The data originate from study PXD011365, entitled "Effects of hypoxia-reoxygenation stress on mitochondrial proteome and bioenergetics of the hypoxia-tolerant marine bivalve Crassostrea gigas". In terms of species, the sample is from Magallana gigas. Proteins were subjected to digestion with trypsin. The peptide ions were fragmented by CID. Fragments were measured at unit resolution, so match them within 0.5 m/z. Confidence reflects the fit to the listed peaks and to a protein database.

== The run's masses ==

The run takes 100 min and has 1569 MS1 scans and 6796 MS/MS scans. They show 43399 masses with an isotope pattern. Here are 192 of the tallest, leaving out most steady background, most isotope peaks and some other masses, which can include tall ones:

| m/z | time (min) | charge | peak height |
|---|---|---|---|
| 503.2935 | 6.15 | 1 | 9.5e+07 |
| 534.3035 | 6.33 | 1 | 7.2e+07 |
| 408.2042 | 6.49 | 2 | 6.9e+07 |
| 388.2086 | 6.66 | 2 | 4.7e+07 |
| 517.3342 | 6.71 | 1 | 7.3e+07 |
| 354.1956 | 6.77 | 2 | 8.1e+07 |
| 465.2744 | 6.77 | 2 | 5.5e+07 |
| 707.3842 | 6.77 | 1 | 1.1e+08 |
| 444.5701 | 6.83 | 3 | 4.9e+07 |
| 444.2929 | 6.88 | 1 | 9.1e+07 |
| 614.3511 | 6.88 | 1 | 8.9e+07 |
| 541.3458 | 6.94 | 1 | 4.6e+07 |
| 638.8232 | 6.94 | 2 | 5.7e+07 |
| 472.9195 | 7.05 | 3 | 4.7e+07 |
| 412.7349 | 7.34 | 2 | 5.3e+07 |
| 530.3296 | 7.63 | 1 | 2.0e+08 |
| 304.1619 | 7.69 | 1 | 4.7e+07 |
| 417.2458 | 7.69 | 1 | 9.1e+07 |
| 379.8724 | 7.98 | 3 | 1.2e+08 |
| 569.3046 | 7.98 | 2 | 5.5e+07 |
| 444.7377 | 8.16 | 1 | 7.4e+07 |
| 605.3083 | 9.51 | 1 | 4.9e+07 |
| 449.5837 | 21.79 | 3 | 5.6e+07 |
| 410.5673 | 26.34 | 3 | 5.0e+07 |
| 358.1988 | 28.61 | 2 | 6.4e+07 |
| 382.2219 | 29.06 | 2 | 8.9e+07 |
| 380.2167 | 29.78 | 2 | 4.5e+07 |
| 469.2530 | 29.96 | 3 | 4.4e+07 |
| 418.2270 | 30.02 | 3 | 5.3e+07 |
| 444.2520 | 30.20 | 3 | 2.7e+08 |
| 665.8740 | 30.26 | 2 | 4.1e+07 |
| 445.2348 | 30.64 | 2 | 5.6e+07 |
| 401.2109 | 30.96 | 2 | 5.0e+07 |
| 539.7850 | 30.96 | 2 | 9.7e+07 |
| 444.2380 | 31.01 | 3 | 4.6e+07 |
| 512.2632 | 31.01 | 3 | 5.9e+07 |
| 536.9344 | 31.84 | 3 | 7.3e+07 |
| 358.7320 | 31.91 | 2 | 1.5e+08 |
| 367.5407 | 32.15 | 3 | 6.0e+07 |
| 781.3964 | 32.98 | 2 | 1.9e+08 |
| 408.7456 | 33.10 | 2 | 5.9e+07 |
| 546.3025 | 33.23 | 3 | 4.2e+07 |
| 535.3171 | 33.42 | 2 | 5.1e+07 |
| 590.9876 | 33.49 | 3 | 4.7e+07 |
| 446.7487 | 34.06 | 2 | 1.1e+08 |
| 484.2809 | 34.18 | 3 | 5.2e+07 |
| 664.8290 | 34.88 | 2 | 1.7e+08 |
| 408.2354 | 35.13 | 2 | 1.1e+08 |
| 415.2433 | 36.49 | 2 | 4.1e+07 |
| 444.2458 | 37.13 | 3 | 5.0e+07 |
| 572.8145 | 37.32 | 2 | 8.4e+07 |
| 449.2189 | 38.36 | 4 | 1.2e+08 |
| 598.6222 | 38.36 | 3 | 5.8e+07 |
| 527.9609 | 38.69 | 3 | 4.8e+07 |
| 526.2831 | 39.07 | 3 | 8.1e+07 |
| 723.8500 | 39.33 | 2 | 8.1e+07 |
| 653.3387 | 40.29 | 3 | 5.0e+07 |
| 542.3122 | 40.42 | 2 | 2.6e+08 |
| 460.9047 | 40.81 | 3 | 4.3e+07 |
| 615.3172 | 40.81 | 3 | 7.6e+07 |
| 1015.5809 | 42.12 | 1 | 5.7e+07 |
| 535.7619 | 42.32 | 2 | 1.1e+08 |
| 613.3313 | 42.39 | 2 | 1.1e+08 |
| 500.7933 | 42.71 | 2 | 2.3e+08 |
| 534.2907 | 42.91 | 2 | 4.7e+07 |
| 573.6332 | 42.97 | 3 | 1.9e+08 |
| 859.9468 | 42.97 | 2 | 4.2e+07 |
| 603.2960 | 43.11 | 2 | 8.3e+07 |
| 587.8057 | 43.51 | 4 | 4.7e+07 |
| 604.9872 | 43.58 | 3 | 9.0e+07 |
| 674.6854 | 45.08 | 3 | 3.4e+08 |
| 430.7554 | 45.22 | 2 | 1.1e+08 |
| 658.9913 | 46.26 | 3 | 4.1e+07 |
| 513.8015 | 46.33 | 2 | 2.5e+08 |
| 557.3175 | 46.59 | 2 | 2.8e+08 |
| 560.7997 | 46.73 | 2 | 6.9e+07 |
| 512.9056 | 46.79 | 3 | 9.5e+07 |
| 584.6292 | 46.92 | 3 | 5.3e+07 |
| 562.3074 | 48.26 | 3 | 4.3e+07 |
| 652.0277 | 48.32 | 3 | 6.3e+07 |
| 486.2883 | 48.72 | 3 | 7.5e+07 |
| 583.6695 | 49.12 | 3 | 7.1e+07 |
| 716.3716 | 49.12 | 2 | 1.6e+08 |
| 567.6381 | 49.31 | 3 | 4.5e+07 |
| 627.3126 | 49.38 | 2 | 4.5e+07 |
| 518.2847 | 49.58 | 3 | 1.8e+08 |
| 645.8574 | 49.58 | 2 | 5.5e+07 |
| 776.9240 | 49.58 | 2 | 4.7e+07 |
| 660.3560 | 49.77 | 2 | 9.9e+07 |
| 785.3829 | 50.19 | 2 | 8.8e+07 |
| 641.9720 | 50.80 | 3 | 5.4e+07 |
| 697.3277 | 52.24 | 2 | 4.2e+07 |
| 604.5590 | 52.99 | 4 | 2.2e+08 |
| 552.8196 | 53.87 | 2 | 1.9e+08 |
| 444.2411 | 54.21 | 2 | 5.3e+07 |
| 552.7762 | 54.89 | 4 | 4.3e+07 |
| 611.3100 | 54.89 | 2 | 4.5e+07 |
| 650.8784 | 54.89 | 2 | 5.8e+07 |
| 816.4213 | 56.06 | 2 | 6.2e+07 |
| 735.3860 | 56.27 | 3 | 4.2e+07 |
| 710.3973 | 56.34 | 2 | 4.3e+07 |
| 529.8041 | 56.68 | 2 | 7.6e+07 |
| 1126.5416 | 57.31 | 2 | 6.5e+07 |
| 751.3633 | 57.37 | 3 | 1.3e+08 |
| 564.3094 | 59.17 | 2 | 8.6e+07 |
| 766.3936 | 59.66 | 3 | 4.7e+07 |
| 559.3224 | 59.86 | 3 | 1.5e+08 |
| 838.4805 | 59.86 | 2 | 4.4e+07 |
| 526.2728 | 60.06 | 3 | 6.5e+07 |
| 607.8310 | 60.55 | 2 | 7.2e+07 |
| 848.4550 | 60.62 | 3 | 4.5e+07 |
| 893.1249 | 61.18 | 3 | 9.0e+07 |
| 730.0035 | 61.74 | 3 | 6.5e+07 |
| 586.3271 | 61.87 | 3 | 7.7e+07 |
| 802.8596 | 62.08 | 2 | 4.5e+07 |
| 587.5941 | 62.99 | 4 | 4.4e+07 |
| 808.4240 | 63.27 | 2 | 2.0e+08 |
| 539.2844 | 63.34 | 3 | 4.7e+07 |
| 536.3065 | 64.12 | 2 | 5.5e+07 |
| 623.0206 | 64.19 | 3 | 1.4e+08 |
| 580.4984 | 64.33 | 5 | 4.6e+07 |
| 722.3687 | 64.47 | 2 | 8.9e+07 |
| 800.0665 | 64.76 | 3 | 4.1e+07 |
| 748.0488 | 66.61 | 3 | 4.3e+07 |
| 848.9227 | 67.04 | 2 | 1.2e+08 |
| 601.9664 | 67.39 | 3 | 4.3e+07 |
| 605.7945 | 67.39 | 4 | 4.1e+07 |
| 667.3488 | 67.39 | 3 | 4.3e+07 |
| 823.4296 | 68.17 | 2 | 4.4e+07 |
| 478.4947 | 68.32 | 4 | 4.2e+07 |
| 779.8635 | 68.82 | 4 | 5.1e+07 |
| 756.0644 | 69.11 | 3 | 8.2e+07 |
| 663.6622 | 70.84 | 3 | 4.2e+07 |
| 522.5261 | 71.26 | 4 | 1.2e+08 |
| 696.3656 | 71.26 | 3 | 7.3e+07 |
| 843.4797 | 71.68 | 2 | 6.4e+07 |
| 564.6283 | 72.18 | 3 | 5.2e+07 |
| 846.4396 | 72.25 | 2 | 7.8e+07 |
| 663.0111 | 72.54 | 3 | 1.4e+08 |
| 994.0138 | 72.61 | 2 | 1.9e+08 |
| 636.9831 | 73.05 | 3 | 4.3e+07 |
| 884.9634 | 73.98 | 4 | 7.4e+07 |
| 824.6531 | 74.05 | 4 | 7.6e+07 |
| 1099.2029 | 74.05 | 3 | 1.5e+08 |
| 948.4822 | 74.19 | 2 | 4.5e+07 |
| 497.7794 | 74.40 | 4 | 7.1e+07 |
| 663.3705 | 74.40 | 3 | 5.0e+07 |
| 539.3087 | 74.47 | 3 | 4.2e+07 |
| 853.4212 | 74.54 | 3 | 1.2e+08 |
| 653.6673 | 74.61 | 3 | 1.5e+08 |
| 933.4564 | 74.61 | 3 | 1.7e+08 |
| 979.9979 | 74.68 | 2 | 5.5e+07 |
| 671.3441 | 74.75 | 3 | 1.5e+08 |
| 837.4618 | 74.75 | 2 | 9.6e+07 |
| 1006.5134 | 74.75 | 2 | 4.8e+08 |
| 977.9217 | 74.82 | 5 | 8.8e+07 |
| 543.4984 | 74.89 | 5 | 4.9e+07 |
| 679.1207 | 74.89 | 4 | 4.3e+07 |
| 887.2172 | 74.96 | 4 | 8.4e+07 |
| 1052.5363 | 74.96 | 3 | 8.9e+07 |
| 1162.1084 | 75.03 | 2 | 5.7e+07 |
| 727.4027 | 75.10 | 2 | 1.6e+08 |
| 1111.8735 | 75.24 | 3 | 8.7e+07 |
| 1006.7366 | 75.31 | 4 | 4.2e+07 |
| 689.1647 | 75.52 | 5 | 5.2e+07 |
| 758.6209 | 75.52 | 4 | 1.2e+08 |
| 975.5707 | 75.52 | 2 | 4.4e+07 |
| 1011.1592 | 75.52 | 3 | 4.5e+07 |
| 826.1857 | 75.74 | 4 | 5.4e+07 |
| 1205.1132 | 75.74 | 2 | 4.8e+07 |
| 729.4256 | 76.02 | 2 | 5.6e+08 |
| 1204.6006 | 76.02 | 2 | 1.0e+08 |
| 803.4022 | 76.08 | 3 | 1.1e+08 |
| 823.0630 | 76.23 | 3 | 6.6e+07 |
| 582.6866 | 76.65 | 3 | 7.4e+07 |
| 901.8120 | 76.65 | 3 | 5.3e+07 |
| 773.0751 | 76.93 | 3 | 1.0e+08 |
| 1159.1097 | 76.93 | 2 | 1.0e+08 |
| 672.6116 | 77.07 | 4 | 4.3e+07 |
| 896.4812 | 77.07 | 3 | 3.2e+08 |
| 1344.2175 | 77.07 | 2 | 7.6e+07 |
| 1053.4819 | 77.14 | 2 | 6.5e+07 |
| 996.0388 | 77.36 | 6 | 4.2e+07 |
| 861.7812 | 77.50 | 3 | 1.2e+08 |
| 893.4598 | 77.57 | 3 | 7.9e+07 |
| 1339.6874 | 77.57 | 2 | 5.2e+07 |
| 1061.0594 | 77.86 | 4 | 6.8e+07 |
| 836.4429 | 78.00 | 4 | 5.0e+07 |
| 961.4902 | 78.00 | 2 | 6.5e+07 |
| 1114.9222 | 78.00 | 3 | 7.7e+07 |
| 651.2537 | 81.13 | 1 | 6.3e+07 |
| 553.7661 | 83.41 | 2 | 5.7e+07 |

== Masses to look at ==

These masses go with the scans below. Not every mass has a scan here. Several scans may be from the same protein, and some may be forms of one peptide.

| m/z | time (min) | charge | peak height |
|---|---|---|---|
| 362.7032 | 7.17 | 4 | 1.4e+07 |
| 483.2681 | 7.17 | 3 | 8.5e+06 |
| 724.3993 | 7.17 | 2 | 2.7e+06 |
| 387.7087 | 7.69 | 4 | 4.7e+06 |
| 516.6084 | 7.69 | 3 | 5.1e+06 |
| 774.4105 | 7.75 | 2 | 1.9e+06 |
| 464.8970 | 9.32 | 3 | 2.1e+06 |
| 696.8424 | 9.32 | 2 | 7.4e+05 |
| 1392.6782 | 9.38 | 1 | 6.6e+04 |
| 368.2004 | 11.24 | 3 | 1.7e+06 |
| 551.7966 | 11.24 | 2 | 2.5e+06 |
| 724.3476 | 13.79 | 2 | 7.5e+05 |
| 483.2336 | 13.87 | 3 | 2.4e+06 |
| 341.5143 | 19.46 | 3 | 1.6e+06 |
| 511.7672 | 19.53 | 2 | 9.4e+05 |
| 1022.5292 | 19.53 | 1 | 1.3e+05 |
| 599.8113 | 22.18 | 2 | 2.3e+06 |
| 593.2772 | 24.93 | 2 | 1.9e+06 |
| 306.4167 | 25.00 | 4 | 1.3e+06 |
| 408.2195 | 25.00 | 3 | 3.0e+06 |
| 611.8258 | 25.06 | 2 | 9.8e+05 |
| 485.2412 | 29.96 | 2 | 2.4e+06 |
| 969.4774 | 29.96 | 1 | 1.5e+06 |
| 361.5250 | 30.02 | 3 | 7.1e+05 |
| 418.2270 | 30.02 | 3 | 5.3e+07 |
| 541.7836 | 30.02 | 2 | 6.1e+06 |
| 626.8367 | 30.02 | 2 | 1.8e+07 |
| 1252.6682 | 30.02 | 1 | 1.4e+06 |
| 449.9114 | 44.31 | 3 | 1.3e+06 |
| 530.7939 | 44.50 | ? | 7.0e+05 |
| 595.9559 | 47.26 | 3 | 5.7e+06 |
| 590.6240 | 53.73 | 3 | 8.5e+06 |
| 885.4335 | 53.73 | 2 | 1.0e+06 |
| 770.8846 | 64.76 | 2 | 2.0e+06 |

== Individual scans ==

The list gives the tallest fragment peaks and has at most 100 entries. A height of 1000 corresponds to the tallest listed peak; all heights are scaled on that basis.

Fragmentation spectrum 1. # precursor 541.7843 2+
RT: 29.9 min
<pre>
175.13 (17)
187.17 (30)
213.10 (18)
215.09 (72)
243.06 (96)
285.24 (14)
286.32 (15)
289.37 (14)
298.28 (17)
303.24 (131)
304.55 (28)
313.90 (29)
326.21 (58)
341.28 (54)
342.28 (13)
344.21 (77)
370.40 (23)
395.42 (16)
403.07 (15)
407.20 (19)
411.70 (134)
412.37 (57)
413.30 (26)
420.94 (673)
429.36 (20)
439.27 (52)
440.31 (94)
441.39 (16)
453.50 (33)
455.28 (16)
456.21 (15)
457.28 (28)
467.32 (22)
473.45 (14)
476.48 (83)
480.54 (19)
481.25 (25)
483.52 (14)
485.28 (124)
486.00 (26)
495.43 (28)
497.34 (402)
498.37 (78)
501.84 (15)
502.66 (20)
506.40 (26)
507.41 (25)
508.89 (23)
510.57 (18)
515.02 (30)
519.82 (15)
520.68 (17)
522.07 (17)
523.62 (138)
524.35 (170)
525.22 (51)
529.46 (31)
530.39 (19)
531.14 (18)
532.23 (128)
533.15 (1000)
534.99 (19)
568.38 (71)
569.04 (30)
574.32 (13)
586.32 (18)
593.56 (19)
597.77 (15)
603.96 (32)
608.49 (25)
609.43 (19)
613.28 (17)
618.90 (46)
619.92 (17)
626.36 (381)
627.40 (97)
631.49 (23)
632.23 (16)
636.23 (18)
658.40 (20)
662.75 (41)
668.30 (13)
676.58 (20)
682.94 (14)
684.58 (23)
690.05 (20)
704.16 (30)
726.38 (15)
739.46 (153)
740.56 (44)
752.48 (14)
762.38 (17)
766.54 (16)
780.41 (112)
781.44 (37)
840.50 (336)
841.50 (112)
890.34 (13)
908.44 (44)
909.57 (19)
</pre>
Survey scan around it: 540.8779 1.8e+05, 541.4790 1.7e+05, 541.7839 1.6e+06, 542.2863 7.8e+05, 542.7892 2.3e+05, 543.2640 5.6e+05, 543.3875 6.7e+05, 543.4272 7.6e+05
Assignments:
y2+ 303.24
y3+ 440.31
y4+ 497.34
y5+ 626.36
y6+ 739.46
y7+ 840.50
y7++ 420.94
y8++ 485.28
b2+ 243.06
b3+ 344.21
b4+ 457.28
b7+ 780.41
b8+ 908.44
y8-H2O++ 476.48
b3-H2O+ 326.21
b4-H2O+ 439.27
b5-H2O+ 568.38
a4+ 429.36
precursor-H2O++ 533.15
y3+ iso1 441.39
y4+ iso1 498.37
y5+ iso1 627.40
y6+ iso1 740.56
b7+ iso1 781.44
y7+ iso1 841.50
b8+ iso1 909.57
Candidate: LETLEGHQR (secure, 99%)

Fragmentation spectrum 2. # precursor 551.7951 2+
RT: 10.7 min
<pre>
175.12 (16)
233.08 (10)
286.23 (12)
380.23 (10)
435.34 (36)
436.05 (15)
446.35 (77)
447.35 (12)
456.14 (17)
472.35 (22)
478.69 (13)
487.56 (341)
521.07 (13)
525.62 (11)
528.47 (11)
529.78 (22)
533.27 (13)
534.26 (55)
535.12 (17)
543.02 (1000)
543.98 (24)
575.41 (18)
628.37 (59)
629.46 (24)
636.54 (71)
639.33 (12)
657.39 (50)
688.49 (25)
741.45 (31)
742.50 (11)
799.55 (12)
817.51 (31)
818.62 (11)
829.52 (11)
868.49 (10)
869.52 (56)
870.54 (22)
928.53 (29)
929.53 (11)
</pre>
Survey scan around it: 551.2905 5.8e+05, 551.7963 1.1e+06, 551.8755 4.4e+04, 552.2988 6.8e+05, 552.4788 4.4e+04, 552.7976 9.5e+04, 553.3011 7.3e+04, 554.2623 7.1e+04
Assignments:
y4+ 446.35
y6+ 688.49
y7+ 817.51
y8++ 487.56
b5+ 657.39
b7+ 829.52
b8+ 928.53
precursor-H2O++ 543.02
y4+ iso1 447.35
y7+ iso1 818.62
b8+ iso1 929.53
Candidate: ERELEATVR (secure, 99%)

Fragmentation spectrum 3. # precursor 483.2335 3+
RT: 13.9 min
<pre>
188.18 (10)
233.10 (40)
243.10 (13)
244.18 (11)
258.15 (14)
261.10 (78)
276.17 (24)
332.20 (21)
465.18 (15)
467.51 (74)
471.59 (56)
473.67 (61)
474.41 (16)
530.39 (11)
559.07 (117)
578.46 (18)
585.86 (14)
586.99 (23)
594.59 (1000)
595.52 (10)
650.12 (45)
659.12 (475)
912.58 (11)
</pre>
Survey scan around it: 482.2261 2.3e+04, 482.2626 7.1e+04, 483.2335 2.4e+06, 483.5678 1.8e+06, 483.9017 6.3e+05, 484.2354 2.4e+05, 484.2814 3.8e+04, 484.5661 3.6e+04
Assignments:
y2+ 276.17
y8++ 473.67
y10++ 559.07
y11++ 594.59
y12++ 659.12
b2+ 261.10
b3+ 332.20
b11++ 586.99
a2+ 233.10
Candidate: MEAGIREANAEEK (secure, 99%)

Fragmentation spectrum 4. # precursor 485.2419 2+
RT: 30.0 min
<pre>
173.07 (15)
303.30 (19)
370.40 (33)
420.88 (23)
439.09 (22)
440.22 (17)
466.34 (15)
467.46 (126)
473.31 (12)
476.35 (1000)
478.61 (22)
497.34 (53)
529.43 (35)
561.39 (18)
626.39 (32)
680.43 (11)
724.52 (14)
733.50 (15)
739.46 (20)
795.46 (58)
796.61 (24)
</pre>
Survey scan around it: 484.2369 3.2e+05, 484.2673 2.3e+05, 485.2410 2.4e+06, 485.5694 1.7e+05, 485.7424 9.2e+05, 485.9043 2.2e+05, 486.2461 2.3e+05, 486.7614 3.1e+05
Compared with scan 1, this peptide measures about 113.08 Da lighter. Recurring here: that scan's y2+, y4+, y5+, y6+ and y7++. Moved by the same mass: that scan's b8+ to 795.46 (b7+ here).
Assignments:
y2+ 303.30
y4+ 497.34
y5+ 626.39
y6+ 739.46
y6++ 370.40
y7++ 420.88
b4+ 473.31
b7+ 795.46
precursor-H2O++ 476.35
b7+ iso1 796.61
Candidate: ETLEGHQR (secure, 99%)

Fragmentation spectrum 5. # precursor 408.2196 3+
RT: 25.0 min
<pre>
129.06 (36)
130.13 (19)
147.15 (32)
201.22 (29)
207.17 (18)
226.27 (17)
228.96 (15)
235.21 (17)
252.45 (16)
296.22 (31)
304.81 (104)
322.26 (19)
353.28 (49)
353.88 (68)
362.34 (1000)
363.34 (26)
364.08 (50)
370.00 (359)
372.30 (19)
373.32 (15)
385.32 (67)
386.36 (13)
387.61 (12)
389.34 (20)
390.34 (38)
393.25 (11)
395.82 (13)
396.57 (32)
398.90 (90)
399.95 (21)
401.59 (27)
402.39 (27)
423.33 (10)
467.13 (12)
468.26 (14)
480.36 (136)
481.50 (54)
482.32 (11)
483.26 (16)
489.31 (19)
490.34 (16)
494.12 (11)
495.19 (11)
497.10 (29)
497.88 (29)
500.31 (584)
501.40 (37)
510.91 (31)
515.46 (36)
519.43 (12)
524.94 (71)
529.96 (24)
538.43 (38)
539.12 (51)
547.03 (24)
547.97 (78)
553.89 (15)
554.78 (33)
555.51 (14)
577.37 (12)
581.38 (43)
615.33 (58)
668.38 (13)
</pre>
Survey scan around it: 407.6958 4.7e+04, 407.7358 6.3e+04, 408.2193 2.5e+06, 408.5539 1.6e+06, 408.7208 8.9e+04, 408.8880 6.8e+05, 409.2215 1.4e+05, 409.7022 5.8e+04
Assignments:
y1+ 147.15
y4+ 480.36
y5++ 304.81
y6++ 362.34
y9+++ 370.00
b3+ 385.32
b4+ 500.31
b5+ 615.33
a2+ 201.22
b3+ iso1 386.36
y4+ iso1 481.50
b4+ iso1 501.40
Candidate: DIRDDKGYLK (secure, 99%)

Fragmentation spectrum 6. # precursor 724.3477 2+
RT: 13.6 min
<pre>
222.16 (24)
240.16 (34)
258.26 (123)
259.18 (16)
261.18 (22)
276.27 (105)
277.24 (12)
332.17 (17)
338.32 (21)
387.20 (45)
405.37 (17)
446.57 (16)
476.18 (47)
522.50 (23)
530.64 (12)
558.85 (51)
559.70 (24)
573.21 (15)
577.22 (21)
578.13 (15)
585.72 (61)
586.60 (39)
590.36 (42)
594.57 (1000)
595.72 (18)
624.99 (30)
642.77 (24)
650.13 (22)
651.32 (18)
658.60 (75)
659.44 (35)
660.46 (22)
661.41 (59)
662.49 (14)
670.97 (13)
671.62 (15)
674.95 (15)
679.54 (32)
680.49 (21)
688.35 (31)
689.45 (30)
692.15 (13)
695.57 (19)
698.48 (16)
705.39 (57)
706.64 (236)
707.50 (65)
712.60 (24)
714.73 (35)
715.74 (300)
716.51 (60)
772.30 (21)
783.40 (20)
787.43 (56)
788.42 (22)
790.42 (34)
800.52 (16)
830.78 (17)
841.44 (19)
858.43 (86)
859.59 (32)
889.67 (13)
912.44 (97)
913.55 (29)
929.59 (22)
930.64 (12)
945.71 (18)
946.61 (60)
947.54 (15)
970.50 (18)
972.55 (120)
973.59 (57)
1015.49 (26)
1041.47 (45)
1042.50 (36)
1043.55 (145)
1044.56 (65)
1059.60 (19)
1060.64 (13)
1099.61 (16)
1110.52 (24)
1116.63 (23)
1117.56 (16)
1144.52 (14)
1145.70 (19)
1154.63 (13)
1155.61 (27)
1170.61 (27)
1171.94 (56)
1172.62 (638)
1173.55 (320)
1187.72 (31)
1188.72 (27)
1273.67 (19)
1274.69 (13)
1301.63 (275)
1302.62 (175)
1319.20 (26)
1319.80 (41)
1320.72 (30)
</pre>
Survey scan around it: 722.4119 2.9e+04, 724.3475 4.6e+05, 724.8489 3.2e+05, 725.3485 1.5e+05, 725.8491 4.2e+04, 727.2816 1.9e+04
The same neutral mass as scan 3, at another charge and at about the same time. Shared peaks include that scan's b2+, y2+, y10++ and y11++.
Assignments:
y2+ 276.27
y4+ 476.18
y5+ 590.36
y6+ 661.41
y7+ 790.42
y8+ 946.61
y10+ 1116.63
y10++ 558.85
y11+ 1187.72
y11++ 594.57
b2+ 261.18
b7+ 787.43
b8+ 858.43
b9+ 972.55
b10+ 1043.55
b11+ 1172.62
b12+ 1301.63
y2-H2O+ 258.26
y8-NH3+ 929.59
y11-NH3+ 1170.61
b11-NH3+ 1155.61
precursor-H2O++ 715.74
y6+ iso1 662.49
b7+ iso1 788.42
b8+ iso1 859.59
y8-NH3+ iso1 930.64
y8+ iso1 947.54
b9+ iso1 973.59
b10+ iso1 1044.56
y10+ iso1 1117.56
b11+ iso1 1173.55
y11+ iso1 1188.72
b12+ iso1 1302.62
Candidate: MEAGIREANAEEK (secure, 99%)

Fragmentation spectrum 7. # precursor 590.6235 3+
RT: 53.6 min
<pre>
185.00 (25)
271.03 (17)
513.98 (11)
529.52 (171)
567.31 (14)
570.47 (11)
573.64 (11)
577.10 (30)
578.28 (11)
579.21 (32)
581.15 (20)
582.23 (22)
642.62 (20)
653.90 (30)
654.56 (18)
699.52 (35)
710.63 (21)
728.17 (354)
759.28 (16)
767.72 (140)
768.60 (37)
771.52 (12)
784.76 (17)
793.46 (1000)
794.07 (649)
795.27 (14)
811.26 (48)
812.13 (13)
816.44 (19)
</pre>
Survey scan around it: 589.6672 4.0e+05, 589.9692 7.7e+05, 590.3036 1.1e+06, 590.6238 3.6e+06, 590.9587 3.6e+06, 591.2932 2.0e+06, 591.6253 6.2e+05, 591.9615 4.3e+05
Assignments:
y4+ 581.15
y9++ 577.10
y11++ 699.52
y12++ 728.17
y13++ 793.46
y13+++ 529.52
b2+ 185.00
Candidate: AIMGNMTVEEIYKDR (probable, 90%)

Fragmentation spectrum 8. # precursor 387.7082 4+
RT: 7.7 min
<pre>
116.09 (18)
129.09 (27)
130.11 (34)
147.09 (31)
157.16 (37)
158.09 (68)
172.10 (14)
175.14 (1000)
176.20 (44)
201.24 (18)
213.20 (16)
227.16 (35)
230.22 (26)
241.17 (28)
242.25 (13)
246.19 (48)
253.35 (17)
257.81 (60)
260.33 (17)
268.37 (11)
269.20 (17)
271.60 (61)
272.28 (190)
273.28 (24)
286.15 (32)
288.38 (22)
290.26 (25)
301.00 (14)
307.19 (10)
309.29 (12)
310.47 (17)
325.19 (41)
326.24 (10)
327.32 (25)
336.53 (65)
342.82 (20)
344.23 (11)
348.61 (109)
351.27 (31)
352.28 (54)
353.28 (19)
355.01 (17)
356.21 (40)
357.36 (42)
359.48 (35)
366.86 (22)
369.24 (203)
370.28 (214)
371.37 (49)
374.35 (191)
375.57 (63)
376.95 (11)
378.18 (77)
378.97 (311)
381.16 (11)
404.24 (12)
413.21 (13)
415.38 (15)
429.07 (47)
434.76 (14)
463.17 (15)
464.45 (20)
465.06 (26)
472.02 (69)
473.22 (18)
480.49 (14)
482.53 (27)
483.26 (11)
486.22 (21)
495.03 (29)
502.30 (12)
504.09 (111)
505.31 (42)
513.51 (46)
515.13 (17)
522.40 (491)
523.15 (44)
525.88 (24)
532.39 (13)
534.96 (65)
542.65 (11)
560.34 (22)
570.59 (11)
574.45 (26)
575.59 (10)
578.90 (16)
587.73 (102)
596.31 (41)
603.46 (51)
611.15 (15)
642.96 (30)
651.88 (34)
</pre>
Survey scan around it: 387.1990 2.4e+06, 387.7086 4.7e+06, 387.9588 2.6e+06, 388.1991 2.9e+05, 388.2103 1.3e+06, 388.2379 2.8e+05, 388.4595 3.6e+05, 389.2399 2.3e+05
Assignments:
y1+ 147.09
y2+ 246.19
y3+ 374.35
y8++ 504.09
b2+ 230.22
b9++ 522.40
b9+++ 348.61
b10++ 587.73
Candidate: TKQAIKEEDMQVK (secure, 99%)

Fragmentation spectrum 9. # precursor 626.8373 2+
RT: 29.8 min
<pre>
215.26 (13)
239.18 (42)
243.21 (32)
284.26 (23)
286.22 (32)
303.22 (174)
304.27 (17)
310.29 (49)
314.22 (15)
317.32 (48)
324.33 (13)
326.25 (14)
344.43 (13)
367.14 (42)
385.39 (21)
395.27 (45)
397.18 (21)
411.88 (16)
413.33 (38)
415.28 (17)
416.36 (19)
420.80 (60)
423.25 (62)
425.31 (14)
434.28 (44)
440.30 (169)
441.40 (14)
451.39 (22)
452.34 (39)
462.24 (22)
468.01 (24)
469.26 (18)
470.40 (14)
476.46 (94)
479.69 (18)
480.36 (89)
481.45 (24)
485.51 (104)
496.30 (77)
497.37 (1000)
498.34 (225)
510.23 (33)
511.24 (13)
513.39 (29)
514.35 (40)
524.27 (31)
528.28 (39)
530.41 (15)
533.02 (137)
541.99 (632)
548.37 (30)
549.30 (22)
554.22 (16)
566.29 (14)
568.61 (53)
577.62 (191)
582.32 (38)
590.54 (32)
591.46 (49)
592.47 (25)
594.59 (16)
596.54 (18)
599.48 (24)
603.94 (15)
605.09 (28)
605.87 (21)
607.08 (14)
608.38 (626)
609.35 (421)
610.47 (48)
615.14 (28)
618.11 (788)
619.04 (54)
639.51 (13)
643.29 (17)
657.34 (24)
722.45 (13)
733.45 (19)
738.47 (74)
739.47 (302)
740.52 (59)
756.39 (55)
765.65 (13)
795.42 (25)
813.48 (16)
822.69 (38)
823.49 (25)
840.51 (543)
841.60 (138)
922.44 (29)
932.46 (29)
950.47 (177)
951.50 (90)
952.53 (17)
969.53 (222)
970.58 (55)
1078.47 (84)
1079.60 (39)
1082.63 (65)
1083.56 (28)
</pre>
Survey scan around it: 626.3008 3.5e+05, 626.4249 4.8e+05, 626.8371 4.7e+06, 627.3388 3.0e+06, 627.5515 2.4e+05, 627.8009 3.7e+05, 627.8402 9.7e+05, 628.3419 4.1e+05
Against scan 1, this peptide measures about 170.11 Da heavier. The two peak together, so the shorter may have broken off the longer in the ion source. Recurring here: that scan's y2+, y3+, y4+, y6+, y7+, y7++ and y8++. Moved by the same mass: that scan's b2+ to 413.33 (b4+ here), b3+ to 514.35 (b5+ here), b7+ to 950.47 (b9+ here), b8+ to 1078.47 (b10+ here).
Assignments:
y2+ 303.22
y3+ 440.30
y4+ 497.37
y6+ 739.47
y7+ 840.51
y7++ 420.80
y8+ 969.53
y8++ 485.51
y9+ 1082.63
y9++ 541.99
y10++ 577.62
b3+ 284.26
b4+ 413.33
b5+ 514.35
b7+ 756.39
b9+ 950.47
b10+ 1078.47
y2-NH3+ 286.22
y3-NH3+ 423.25
y4-NH3+ 480.36
y8-H2O++ 476.46
y9-H2O++ 533.02
b4-H2O+ 395.27
b5-H2O+ 496.30
b7-H2O+ 738.47
b8-H2O+ 795.42
b9-H2O+ 932.46
a4+ 385.39
a6+ 599.48
precursor-H2O++ 618.11
y3+ iso1 441.40
y4-NH3+ iso1 481.45
y4+ iso1 498.34
y6+ iso1 740.52
y7+ iso1 841.60
y8+ iso1 970.58
b10+ iso1 1079.60
y9+ iso1 1083.56
Candidate: VALETLEGHQR (secure, 99%)

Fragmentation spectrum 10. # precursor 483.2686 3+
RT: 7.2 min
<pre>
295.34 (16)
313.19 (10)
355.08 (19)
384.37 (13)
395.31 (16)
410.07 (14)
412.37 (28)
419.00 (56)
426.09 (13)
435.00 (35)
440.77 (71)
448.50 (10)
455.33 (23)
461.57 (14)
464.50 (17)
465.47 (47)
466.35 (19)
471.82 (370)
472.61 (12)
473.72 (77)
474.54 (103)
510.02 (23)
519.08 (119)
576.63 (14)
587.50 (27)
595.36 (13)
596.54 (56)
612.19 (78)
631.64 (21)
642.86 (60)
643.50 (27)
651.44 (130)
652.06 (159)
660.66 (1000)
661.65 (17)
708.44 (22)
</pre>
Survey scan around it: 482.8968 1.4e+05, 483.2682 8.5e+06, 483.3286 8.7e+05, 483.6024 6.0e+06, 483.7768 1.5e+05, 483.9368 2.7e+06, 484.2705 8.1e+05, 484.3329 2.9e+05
Assignments:
y5+ 708.44
y6++ 419.00
y8++ 519.08
y11++ 660.66
b4+ 412.37
y7-H2O++ 474.54
a5+ 455.33
b11++ or y11-H2O++ 651.44
Candidate: KPADAEKYRLEK (secure, 99%)

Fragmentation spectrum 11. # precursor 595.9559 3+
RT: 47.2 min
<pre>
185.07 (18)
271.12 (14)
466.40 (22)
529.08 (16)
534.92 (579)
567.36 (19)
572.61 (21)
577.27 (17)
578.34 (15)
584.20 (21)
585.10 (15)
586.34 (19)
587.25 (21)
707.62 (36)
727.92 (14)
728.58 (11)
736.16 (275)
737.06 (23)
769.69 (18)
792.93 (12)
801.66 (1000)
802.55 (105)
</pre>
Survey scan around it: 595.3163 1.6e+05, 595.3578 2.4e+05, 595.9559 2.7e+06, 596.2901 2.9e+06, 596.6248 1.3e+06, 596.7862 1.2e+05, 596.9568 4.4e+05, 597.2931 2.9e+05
Relative to scan 7, this peptide measures about 16.00 Da heavier. Shifted by that mass, divided by the ion's charge: that scan's y11++ to 707.62, y12++ to 736.16, y13++ to 801.66, y13+++ to 534.92.
Assignments:
y11++ 707.62
y12++ 736.16
y13++ 801.66
y13+++ 534.92
y14+++ 572.61
Candidate: AIMGNM(ox)TVEEIYKDR (favoured, 75%); else AIM(ox)GNMTVEEIYKDR (outside chance, 15%)

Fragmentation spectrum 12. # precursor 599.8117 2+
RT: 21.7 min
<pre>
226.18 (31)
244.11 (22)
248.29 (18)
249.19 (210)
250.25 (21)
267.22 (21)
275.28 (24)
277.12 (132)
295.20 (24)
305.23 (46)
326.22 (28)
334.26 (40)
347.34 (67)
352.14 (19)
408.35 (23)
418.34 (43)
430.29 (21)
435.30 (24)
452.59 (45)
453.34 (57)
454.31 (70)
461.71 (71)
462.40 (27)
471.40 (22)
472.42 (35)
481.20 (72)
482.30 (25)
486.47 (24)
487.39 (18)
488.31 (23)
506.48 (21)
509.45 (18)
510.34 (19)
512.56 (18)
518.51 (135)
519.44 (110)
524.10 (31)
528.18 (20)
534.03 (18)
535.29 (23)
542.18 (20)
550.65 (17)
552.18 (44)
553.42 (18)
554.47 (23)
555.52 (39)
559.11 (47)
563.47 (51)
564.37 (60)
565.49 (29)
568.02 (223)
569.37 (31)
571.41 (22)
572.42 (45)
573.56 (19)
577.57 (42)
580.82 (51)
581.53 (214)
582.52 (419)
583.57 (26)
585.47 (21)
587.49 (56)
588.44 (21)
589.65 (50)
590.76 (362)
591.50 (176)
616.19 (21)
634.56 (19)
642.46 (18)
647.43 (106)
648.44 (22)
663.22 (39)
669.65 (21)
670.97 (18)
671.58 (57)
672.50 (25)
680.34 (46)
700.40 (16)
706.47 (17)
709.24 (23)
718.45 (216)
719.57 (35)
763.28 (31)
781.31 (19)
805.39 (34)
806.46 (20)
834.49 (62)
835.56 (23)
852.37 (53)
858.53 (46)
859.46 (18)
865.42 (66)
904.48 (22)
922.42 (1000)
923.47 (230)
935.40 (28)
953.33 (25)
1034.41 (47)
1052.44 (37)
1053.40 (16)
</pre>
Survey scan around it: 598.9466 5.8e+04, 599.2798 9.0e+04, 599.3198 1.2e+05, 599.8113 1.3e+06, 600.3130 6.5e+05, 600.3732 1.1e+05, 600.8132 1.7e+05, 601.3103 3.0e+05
Assignments:
y3+ 347.34
y4+ 418.34
y6+ 647.43
y7+ 718.45
y8+ 865.42
y9+ 922.42
y10++ 518.51
b2+ 277.12
b3+ 334.26
b4+ 481.20
b5+ 552.18
b6+ 680.34
b7+ 781.31
b8+ 852.37
b10+ 1052.44
y9-H2O+ 904.48
b7-H2O+ 763.28
b9-H2O+ 935.40
b10-H2O+ 1034.41
a2+ 249.19
precursor-H2O++ 590.76
b4+ iso1 482.30
y6+ iso1 648.44
y7+ iso1 719.57
y9+ iso1 923.47
b10+ iso1 1053.40
Candidate: YLGM(ox)AQTATVK (secure, 99%)

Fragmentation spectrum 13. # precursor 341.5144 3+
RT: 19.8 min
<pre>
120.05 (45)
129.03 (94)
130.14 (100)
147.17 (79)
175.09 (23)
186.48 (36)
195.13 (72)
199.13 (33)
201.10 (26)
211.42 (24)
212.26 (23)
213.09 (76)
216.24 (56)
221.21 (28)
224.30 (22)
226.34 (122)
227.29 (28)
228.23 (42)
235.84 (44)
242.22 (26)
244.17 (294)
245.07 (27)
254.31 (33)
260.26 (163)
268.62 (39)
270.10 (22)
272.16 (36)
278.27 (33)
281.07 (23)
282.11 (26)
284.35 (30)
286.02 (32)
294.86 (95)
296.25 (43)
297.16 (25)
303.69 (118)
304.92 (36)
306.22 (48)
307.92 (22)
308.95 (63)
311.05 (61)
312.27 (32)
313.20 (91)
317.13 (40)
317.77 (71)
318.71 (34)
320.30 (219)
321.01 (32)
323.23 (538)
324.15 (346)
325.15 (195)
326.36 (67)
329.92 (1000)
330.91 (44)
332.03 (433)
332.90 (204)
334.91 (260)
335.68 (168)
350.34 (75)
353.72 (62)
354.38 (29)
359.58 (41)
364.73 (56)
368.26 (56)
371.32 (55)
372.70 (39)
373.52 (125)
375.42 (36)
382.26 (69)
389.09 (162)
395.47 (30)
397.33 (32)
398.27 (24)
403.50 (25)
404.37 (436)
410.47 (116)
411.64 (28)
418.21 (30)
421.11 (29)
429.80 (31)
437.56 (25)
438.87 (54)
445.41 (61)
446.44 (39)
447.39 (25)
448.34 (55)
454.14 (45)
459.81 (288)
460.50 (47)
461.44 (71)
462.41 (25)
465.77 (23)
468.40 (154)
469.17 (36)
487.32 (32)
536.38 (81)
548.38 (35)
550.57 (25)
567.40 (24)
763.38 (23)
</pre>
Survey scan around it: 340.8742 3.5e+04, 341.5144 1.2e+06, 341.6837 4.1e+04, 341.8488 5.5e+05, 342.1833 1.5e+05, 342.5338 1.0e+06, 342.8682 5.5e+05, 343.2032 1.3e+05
Assignments:
y1+ 147.17
y2+ 260.26
y3+ 389.09
y4+ 536.38
y6++ 404.37
y7++ 468.40
b2+ 216.24
b4+ 487.32
b4++ 244.17
b6+ 763.38
y1-H2O+ 129.03
y1-NH3+ 130.14
imm. F 120.05
Candidate: SQRDFELK (secure, 99%)

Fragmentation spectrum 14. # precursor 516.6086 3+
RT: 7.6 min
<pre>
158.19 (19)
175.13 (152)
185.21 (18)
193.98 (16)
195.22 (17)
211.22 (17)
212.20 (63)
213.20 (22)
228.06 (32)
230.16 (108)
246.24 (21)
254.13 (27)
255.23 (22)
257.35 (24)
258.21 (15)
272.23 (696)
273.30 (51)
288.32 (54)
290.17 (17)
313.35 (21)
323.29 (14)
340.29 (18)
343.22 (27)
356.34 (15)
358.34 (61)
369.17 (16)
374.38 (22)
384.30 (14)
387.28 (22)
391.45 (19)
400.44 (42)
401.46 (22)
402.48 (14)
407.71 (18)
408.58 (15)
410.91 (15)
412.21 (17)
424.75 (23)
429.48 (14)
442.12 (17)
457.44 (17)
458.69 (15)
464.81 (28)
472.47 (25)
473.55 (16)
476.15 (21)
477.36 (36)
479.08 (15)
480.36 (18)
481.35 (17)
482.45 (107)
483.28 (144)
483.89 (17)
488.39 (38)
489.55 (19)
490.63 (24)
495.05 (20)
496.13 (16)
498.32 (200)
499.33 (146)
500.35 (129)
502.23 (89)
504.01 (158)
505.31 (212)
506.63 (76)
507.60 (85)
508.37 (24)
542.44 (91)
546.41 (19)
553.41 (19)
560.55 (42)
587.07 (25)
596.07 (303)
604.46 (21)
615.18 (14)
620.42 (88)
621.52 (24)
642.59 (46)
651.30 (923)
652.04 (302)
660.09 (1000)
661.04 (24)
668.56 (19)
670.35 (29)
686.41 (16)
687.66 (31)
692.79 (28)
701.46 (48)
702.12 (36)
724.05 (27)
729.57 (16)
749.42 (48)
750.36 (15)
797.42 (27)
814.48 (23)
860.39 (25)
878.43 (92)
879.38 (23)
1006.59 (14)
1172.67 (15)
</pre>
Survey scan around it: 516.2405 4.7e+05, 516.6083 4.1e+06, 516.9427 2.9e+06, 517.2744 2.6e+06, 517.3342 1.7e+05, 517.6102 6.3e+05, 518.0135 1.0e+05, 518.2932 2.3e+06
Same neutral mass as scan 8, in a different charge state and at about the same time. Shared peaks include that scan's b2+, y2+, y3+ and y8++.
Assignments:
y2+ 246.24
y3+ 374.38
y4+ 505.31
y5+ 620.42
y6+ 749.42
y7+ 878.43
y8++ 504.01
y9++ 560.55
y10++ 596.07
y11++ 660.09
y12++ 724.05
y12+++ 483.28
b2+ 230.16
b3+ 358.34
b5+ 542.44
b6+ 670.35
b7++ 400.44
b8++ 464.81
b11++ 652.04
b12++ 701.46
y4-NH3+ 488.39
b2-H2O+ 212.20
y5+ iso1 621.52
y6+ iso1 750.36
y7+ iso1 879.38
Candidate: TKQAIKEEDMQVK (secure, 99%)

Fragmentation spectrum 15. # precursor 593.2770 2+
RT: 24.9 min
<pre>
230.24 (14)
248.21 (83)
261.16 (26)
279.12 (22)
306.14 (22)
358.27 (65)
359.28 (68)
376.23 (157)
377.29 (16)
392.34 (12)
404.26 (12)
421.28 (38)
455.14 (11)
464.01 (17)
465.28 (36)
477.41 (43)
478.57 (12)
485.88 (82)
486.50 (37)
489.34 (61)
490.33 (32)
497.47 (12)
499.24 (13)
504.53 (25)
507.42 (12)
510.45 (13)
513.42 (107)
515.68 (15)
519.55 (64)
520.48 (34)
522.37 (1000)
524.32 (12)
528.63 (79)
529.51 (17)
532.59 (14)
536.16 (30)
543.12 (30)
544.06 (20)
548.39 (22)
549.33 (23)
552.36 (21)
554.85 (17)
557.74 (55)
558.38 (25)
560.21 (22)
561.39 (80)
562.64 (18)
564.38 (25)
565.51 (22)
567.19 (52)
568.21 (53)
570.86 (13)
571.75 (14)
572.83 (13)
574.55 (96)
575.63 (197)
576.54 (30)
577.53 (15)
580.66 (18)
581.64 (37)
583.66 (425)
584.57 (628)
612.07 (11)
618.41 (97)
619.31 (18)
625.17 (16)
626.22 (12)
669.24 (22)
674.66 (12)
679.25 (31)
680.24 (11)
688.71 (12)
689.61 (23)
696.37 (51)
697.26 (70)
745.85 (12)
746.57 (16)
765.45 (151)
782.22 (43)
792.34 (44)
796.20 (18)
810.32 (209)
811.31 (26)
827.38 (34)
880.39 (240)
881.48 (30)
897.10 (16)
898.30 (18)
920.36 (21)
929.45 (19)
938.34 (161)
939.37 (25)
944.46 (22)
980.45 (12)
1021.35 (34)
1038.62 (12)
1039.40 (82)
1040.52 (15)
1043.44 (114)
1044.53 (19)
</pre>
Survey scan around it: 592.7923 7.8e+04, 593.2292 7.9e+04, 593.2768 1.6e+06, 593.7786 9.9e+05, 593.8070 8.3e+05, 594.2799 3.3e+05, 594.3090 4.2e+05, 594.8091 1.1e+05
Assignments:
y2+ 248.21
y3+ 376.23
y4+ 489.34
y5+ 618.41
y6+ 765.45
y7+ 880.39
y8+ 1043.44
y8++ 522.37
y9++ 557.74
b3+ 306.14
b4+ 421.28
b5+ 568.21
b6+ 697.26
b7+ 810.32
b8+ 938.34
b9+ 1039.40
y3-H2O+ 358.27
y3-NH3+ 359.28
y8-H2O++ 513.42
b6-H2O+ 679.25
b7-H2O+ 792.34
b8-H2O+ 920.36
b9-H2O+ 1021.35
a6+ 669.24
precursor-H2O++ 584.57
y3+ iso1 377.29
y5+ iso1 619.31
b6-H2O+ iso1 680.24
b7+ iso1 811.31
y7+ iso1 881.48
b8+ iso1 939.37
b9+ iso1 1040.52
y8+ iso1 1044.53
Candidate: AAYDM(ox)EIQTK (secure, 99%)

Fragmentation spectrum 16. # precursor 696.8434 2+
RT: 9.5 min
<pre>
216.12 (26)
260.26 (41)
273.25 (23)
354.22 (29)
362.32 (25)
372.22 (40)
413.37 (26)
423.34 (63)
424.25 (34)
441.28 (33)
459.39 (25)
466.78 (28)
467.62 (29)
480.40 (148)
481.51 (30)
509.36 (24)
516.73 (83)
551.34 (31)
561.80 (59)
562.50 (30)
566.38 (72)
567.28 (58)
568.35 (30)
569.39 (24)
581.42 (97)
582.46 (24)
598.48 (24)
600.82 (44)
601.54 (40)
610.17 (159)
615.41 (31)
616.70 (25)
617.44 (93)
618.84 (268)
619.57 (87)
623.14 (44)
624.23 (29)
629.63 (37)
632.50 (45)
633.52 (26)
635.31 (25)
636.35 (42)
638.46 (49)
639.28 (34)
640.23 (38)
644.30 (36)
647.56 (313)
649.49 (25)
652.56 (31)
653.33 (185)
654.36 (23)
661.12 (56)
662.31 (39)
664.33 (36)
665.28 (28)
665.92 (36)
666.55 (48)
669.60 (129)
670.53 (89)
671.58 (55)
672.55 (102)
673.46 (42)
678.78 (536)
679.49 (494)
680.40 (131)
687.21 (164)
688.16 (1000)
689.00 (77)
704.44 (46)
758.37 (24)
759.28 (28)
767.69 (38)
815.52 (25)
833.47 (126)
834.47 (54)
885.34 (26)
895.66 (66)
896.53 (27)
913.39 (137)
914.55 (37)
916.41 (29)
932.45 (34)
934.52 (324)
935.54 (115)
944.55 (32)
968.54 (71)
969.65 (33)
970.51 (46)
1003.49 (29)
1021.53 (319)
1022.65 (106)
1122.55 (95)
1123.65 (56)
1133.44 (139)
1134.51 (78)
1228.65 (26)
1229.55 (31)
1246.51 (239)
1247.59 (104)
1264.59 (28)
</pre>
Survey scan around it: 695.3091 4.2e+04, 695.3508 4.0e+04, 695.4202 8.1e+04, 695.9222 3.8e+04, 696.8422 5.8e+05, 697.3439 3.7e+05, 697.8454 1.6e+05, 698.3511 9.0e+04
Assignments:
y2+ 260.26
y3+ 423.34
y4+ 480.40
y5+ 617.44
y6+ 704.44
y7+ 833.47
y8+ 934.52
y9+ 1021.53
y10+ 1122.55
y11++ 618.84
y12++ 647.56
b4+ 372.22
b9+ 913.39
b10+ 970.51
b11+ 1133.44
b12+ 1246.51
y7-H2O+ 815.52
y8-H2O+ 916.41
y9-H2O+ 1003.49
b4-H2O+ 354.22
b5-H2O+ 441.28
b8-H2O+ 758.37
b8-NH3+ 759.28
b12-H2O+ 1228.65
b12-NH3+ 1229.55
precursor-H2O++ 688.16
y4+ iso1 481.51
y7+ iso1 834.47
b9+ iso1 914.55
y8+ iso1 935.54
y9+ iso1 1022.65
y10+ iso1 1123.65
b11+ iso1 1134.51
b12+ iso1 1247.59
Candidate: VGNTSTESHGYLK (secure, 99%)

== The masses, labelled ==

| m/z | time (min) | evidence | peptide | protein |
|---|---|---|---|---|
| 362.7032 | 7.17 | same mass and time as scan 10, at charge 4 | KPADAEKYRLEK | Band 7 domain-containing protein (A0A8W8L6N7) |
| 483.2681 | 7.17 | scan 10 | KPADAEKYRLEK | Band 7 domain-containing protein (A0A8W8L6N7) |
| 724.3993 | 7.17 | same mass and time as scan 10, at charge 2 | KPADAEKYRLEK | Band 7 domain-containing protein (A0A8W8L6N7) |
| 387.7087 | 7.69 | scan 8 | TKQAIKEEDMQVK | Band 7 domain-containing protein (A0A8W8L6N7) |
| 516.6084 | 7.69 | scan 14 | TKQAIKEEDMQVK | Band 7 domain-containing protein (A0A8W8L6N7) |
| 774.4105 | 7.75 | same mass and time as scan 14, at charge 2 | TKQAIKEEDMQVK | Band 7 domain-containing protein (A0A8W8L6N7) |
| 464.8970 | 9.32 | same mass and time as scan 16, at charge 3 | VGNTSTESHGYLK | Band 7 domain-containing protein (A0A8W8L6N7) |
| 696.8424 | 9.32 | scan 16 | VGNTSTESHGYLK | Band 7 domain-containing protein (A0A8W8L6N7) |
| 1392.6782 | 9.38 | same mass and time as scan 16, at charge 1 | VGNTSTESHGYLK | Band 7 domain-containing protein (A0A8W8L6N7) |
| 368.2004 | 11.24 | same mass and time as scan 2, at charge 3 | ERELEATVR | Band 7 domain-containing protein (A0A8W8L6N7) |
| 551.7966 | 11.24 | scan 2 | ERELEATVR | Band 7 domain-containing protein (A0A8W8L6N7) |
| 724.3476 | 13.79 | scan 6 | MEAGIREANAEEK | Band 7 domain-containing protein (A0A8W8L6N7) |
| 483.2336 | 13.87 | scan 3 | MEAGIREANAEEK | Band 7 domain-containing protein (A0A8W8L6N7) |
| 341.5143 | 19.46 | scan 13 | SQRDFELK | Band 7 domain-containing protein (A0A8W8L6N7) |
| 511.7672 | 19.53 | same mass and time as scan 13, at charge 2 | SQRDFELK | Band 7 domain-containing protein (A0A8W8L6N7) |
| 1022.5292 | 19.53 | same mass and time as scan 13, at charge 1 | SQRDFELK | Band 7 domain-containing protein (A0A8W8L6N7) |
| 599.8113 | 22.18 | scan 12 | YLGM(ox)AQTATVK | Band 7 domain-containing protein (A0A8W8L6N7) |
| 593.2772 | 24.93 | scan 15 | AAYDM(ox)EIQTK | Band 7 domain-containing protein (A0A8W8L6N7) |
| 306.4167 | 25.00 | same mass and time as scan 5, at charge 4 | DIRDDKGYLK | a variant or close relative of Band 7 domain-containing protein (A0A8W8L6N7) |
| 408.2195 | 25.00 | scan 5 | DIRDDKGYLK | a variant or close relative of Band 7 domain-containing protein (A0A8W8L6N7) |
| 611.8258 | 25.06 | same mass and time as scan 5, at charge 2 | DIRDDKGYLK | a variant or close relative of Band 7 domain-containing protein (A0A8W8L6N7) |
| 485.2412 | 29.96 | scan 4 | ETLEGHQR | Band 7 domain-containing protein (A0A8W8L6N7) |
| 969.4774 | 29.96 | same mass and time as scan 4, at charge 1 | ETLEGHQR | Band 7 domain-containing protein (A0A8W8L6N7) |
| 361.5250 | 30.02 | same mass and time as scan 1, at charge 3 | LETLEGHQR | Band 7 domain-containing protein (A0A8W8L6N7) |
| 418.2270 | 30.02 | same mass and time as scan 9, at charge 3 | VALETLEGHQR | Band 7 domain-containing protein (A0A8W8L6N7) |
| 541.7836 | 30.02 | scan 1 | LETLEGHQR | Band 7 domain-containing protein (A0A8W8L6N7) |
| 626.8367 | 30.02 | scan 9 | VALETLEGHQR | Band 7 domain-containing protein (A0A8W8L6N7) |
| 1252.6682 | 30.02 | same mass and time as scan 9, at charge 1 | VALETLEGHQR | Band 7 domain-containing protein (A0A8W8L6N7) |
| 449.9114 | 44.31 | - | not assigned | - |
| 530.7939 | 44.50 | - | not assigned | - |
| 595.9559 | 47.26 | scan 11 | AIMGNM(ox)TVEEIYKDR (site uncertain) | Band 7 domain-containing protein (A0A8W8L6N7) |
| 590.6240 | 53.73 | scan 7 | AIMGNMTVEEIYKDR | Band 7 domain-containing protein (A0A8W8L6N7) |
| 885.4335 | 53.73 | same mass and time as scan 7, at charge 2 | AIMGNMTVEEIYKDR | Band 7 domain-containing protein (A0A8W8L6N7) |
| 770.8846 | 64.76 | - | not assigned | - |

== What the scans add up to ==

- Scans 1, 2, 3, 4, 5, 6, 7, 8, 9, 10, 11, 12, 13, 14, 15 and 16: 13 peptides of Band 7 domain-containing protein (A0A8W8L6N7, Magallana gigas) or of its close relatives.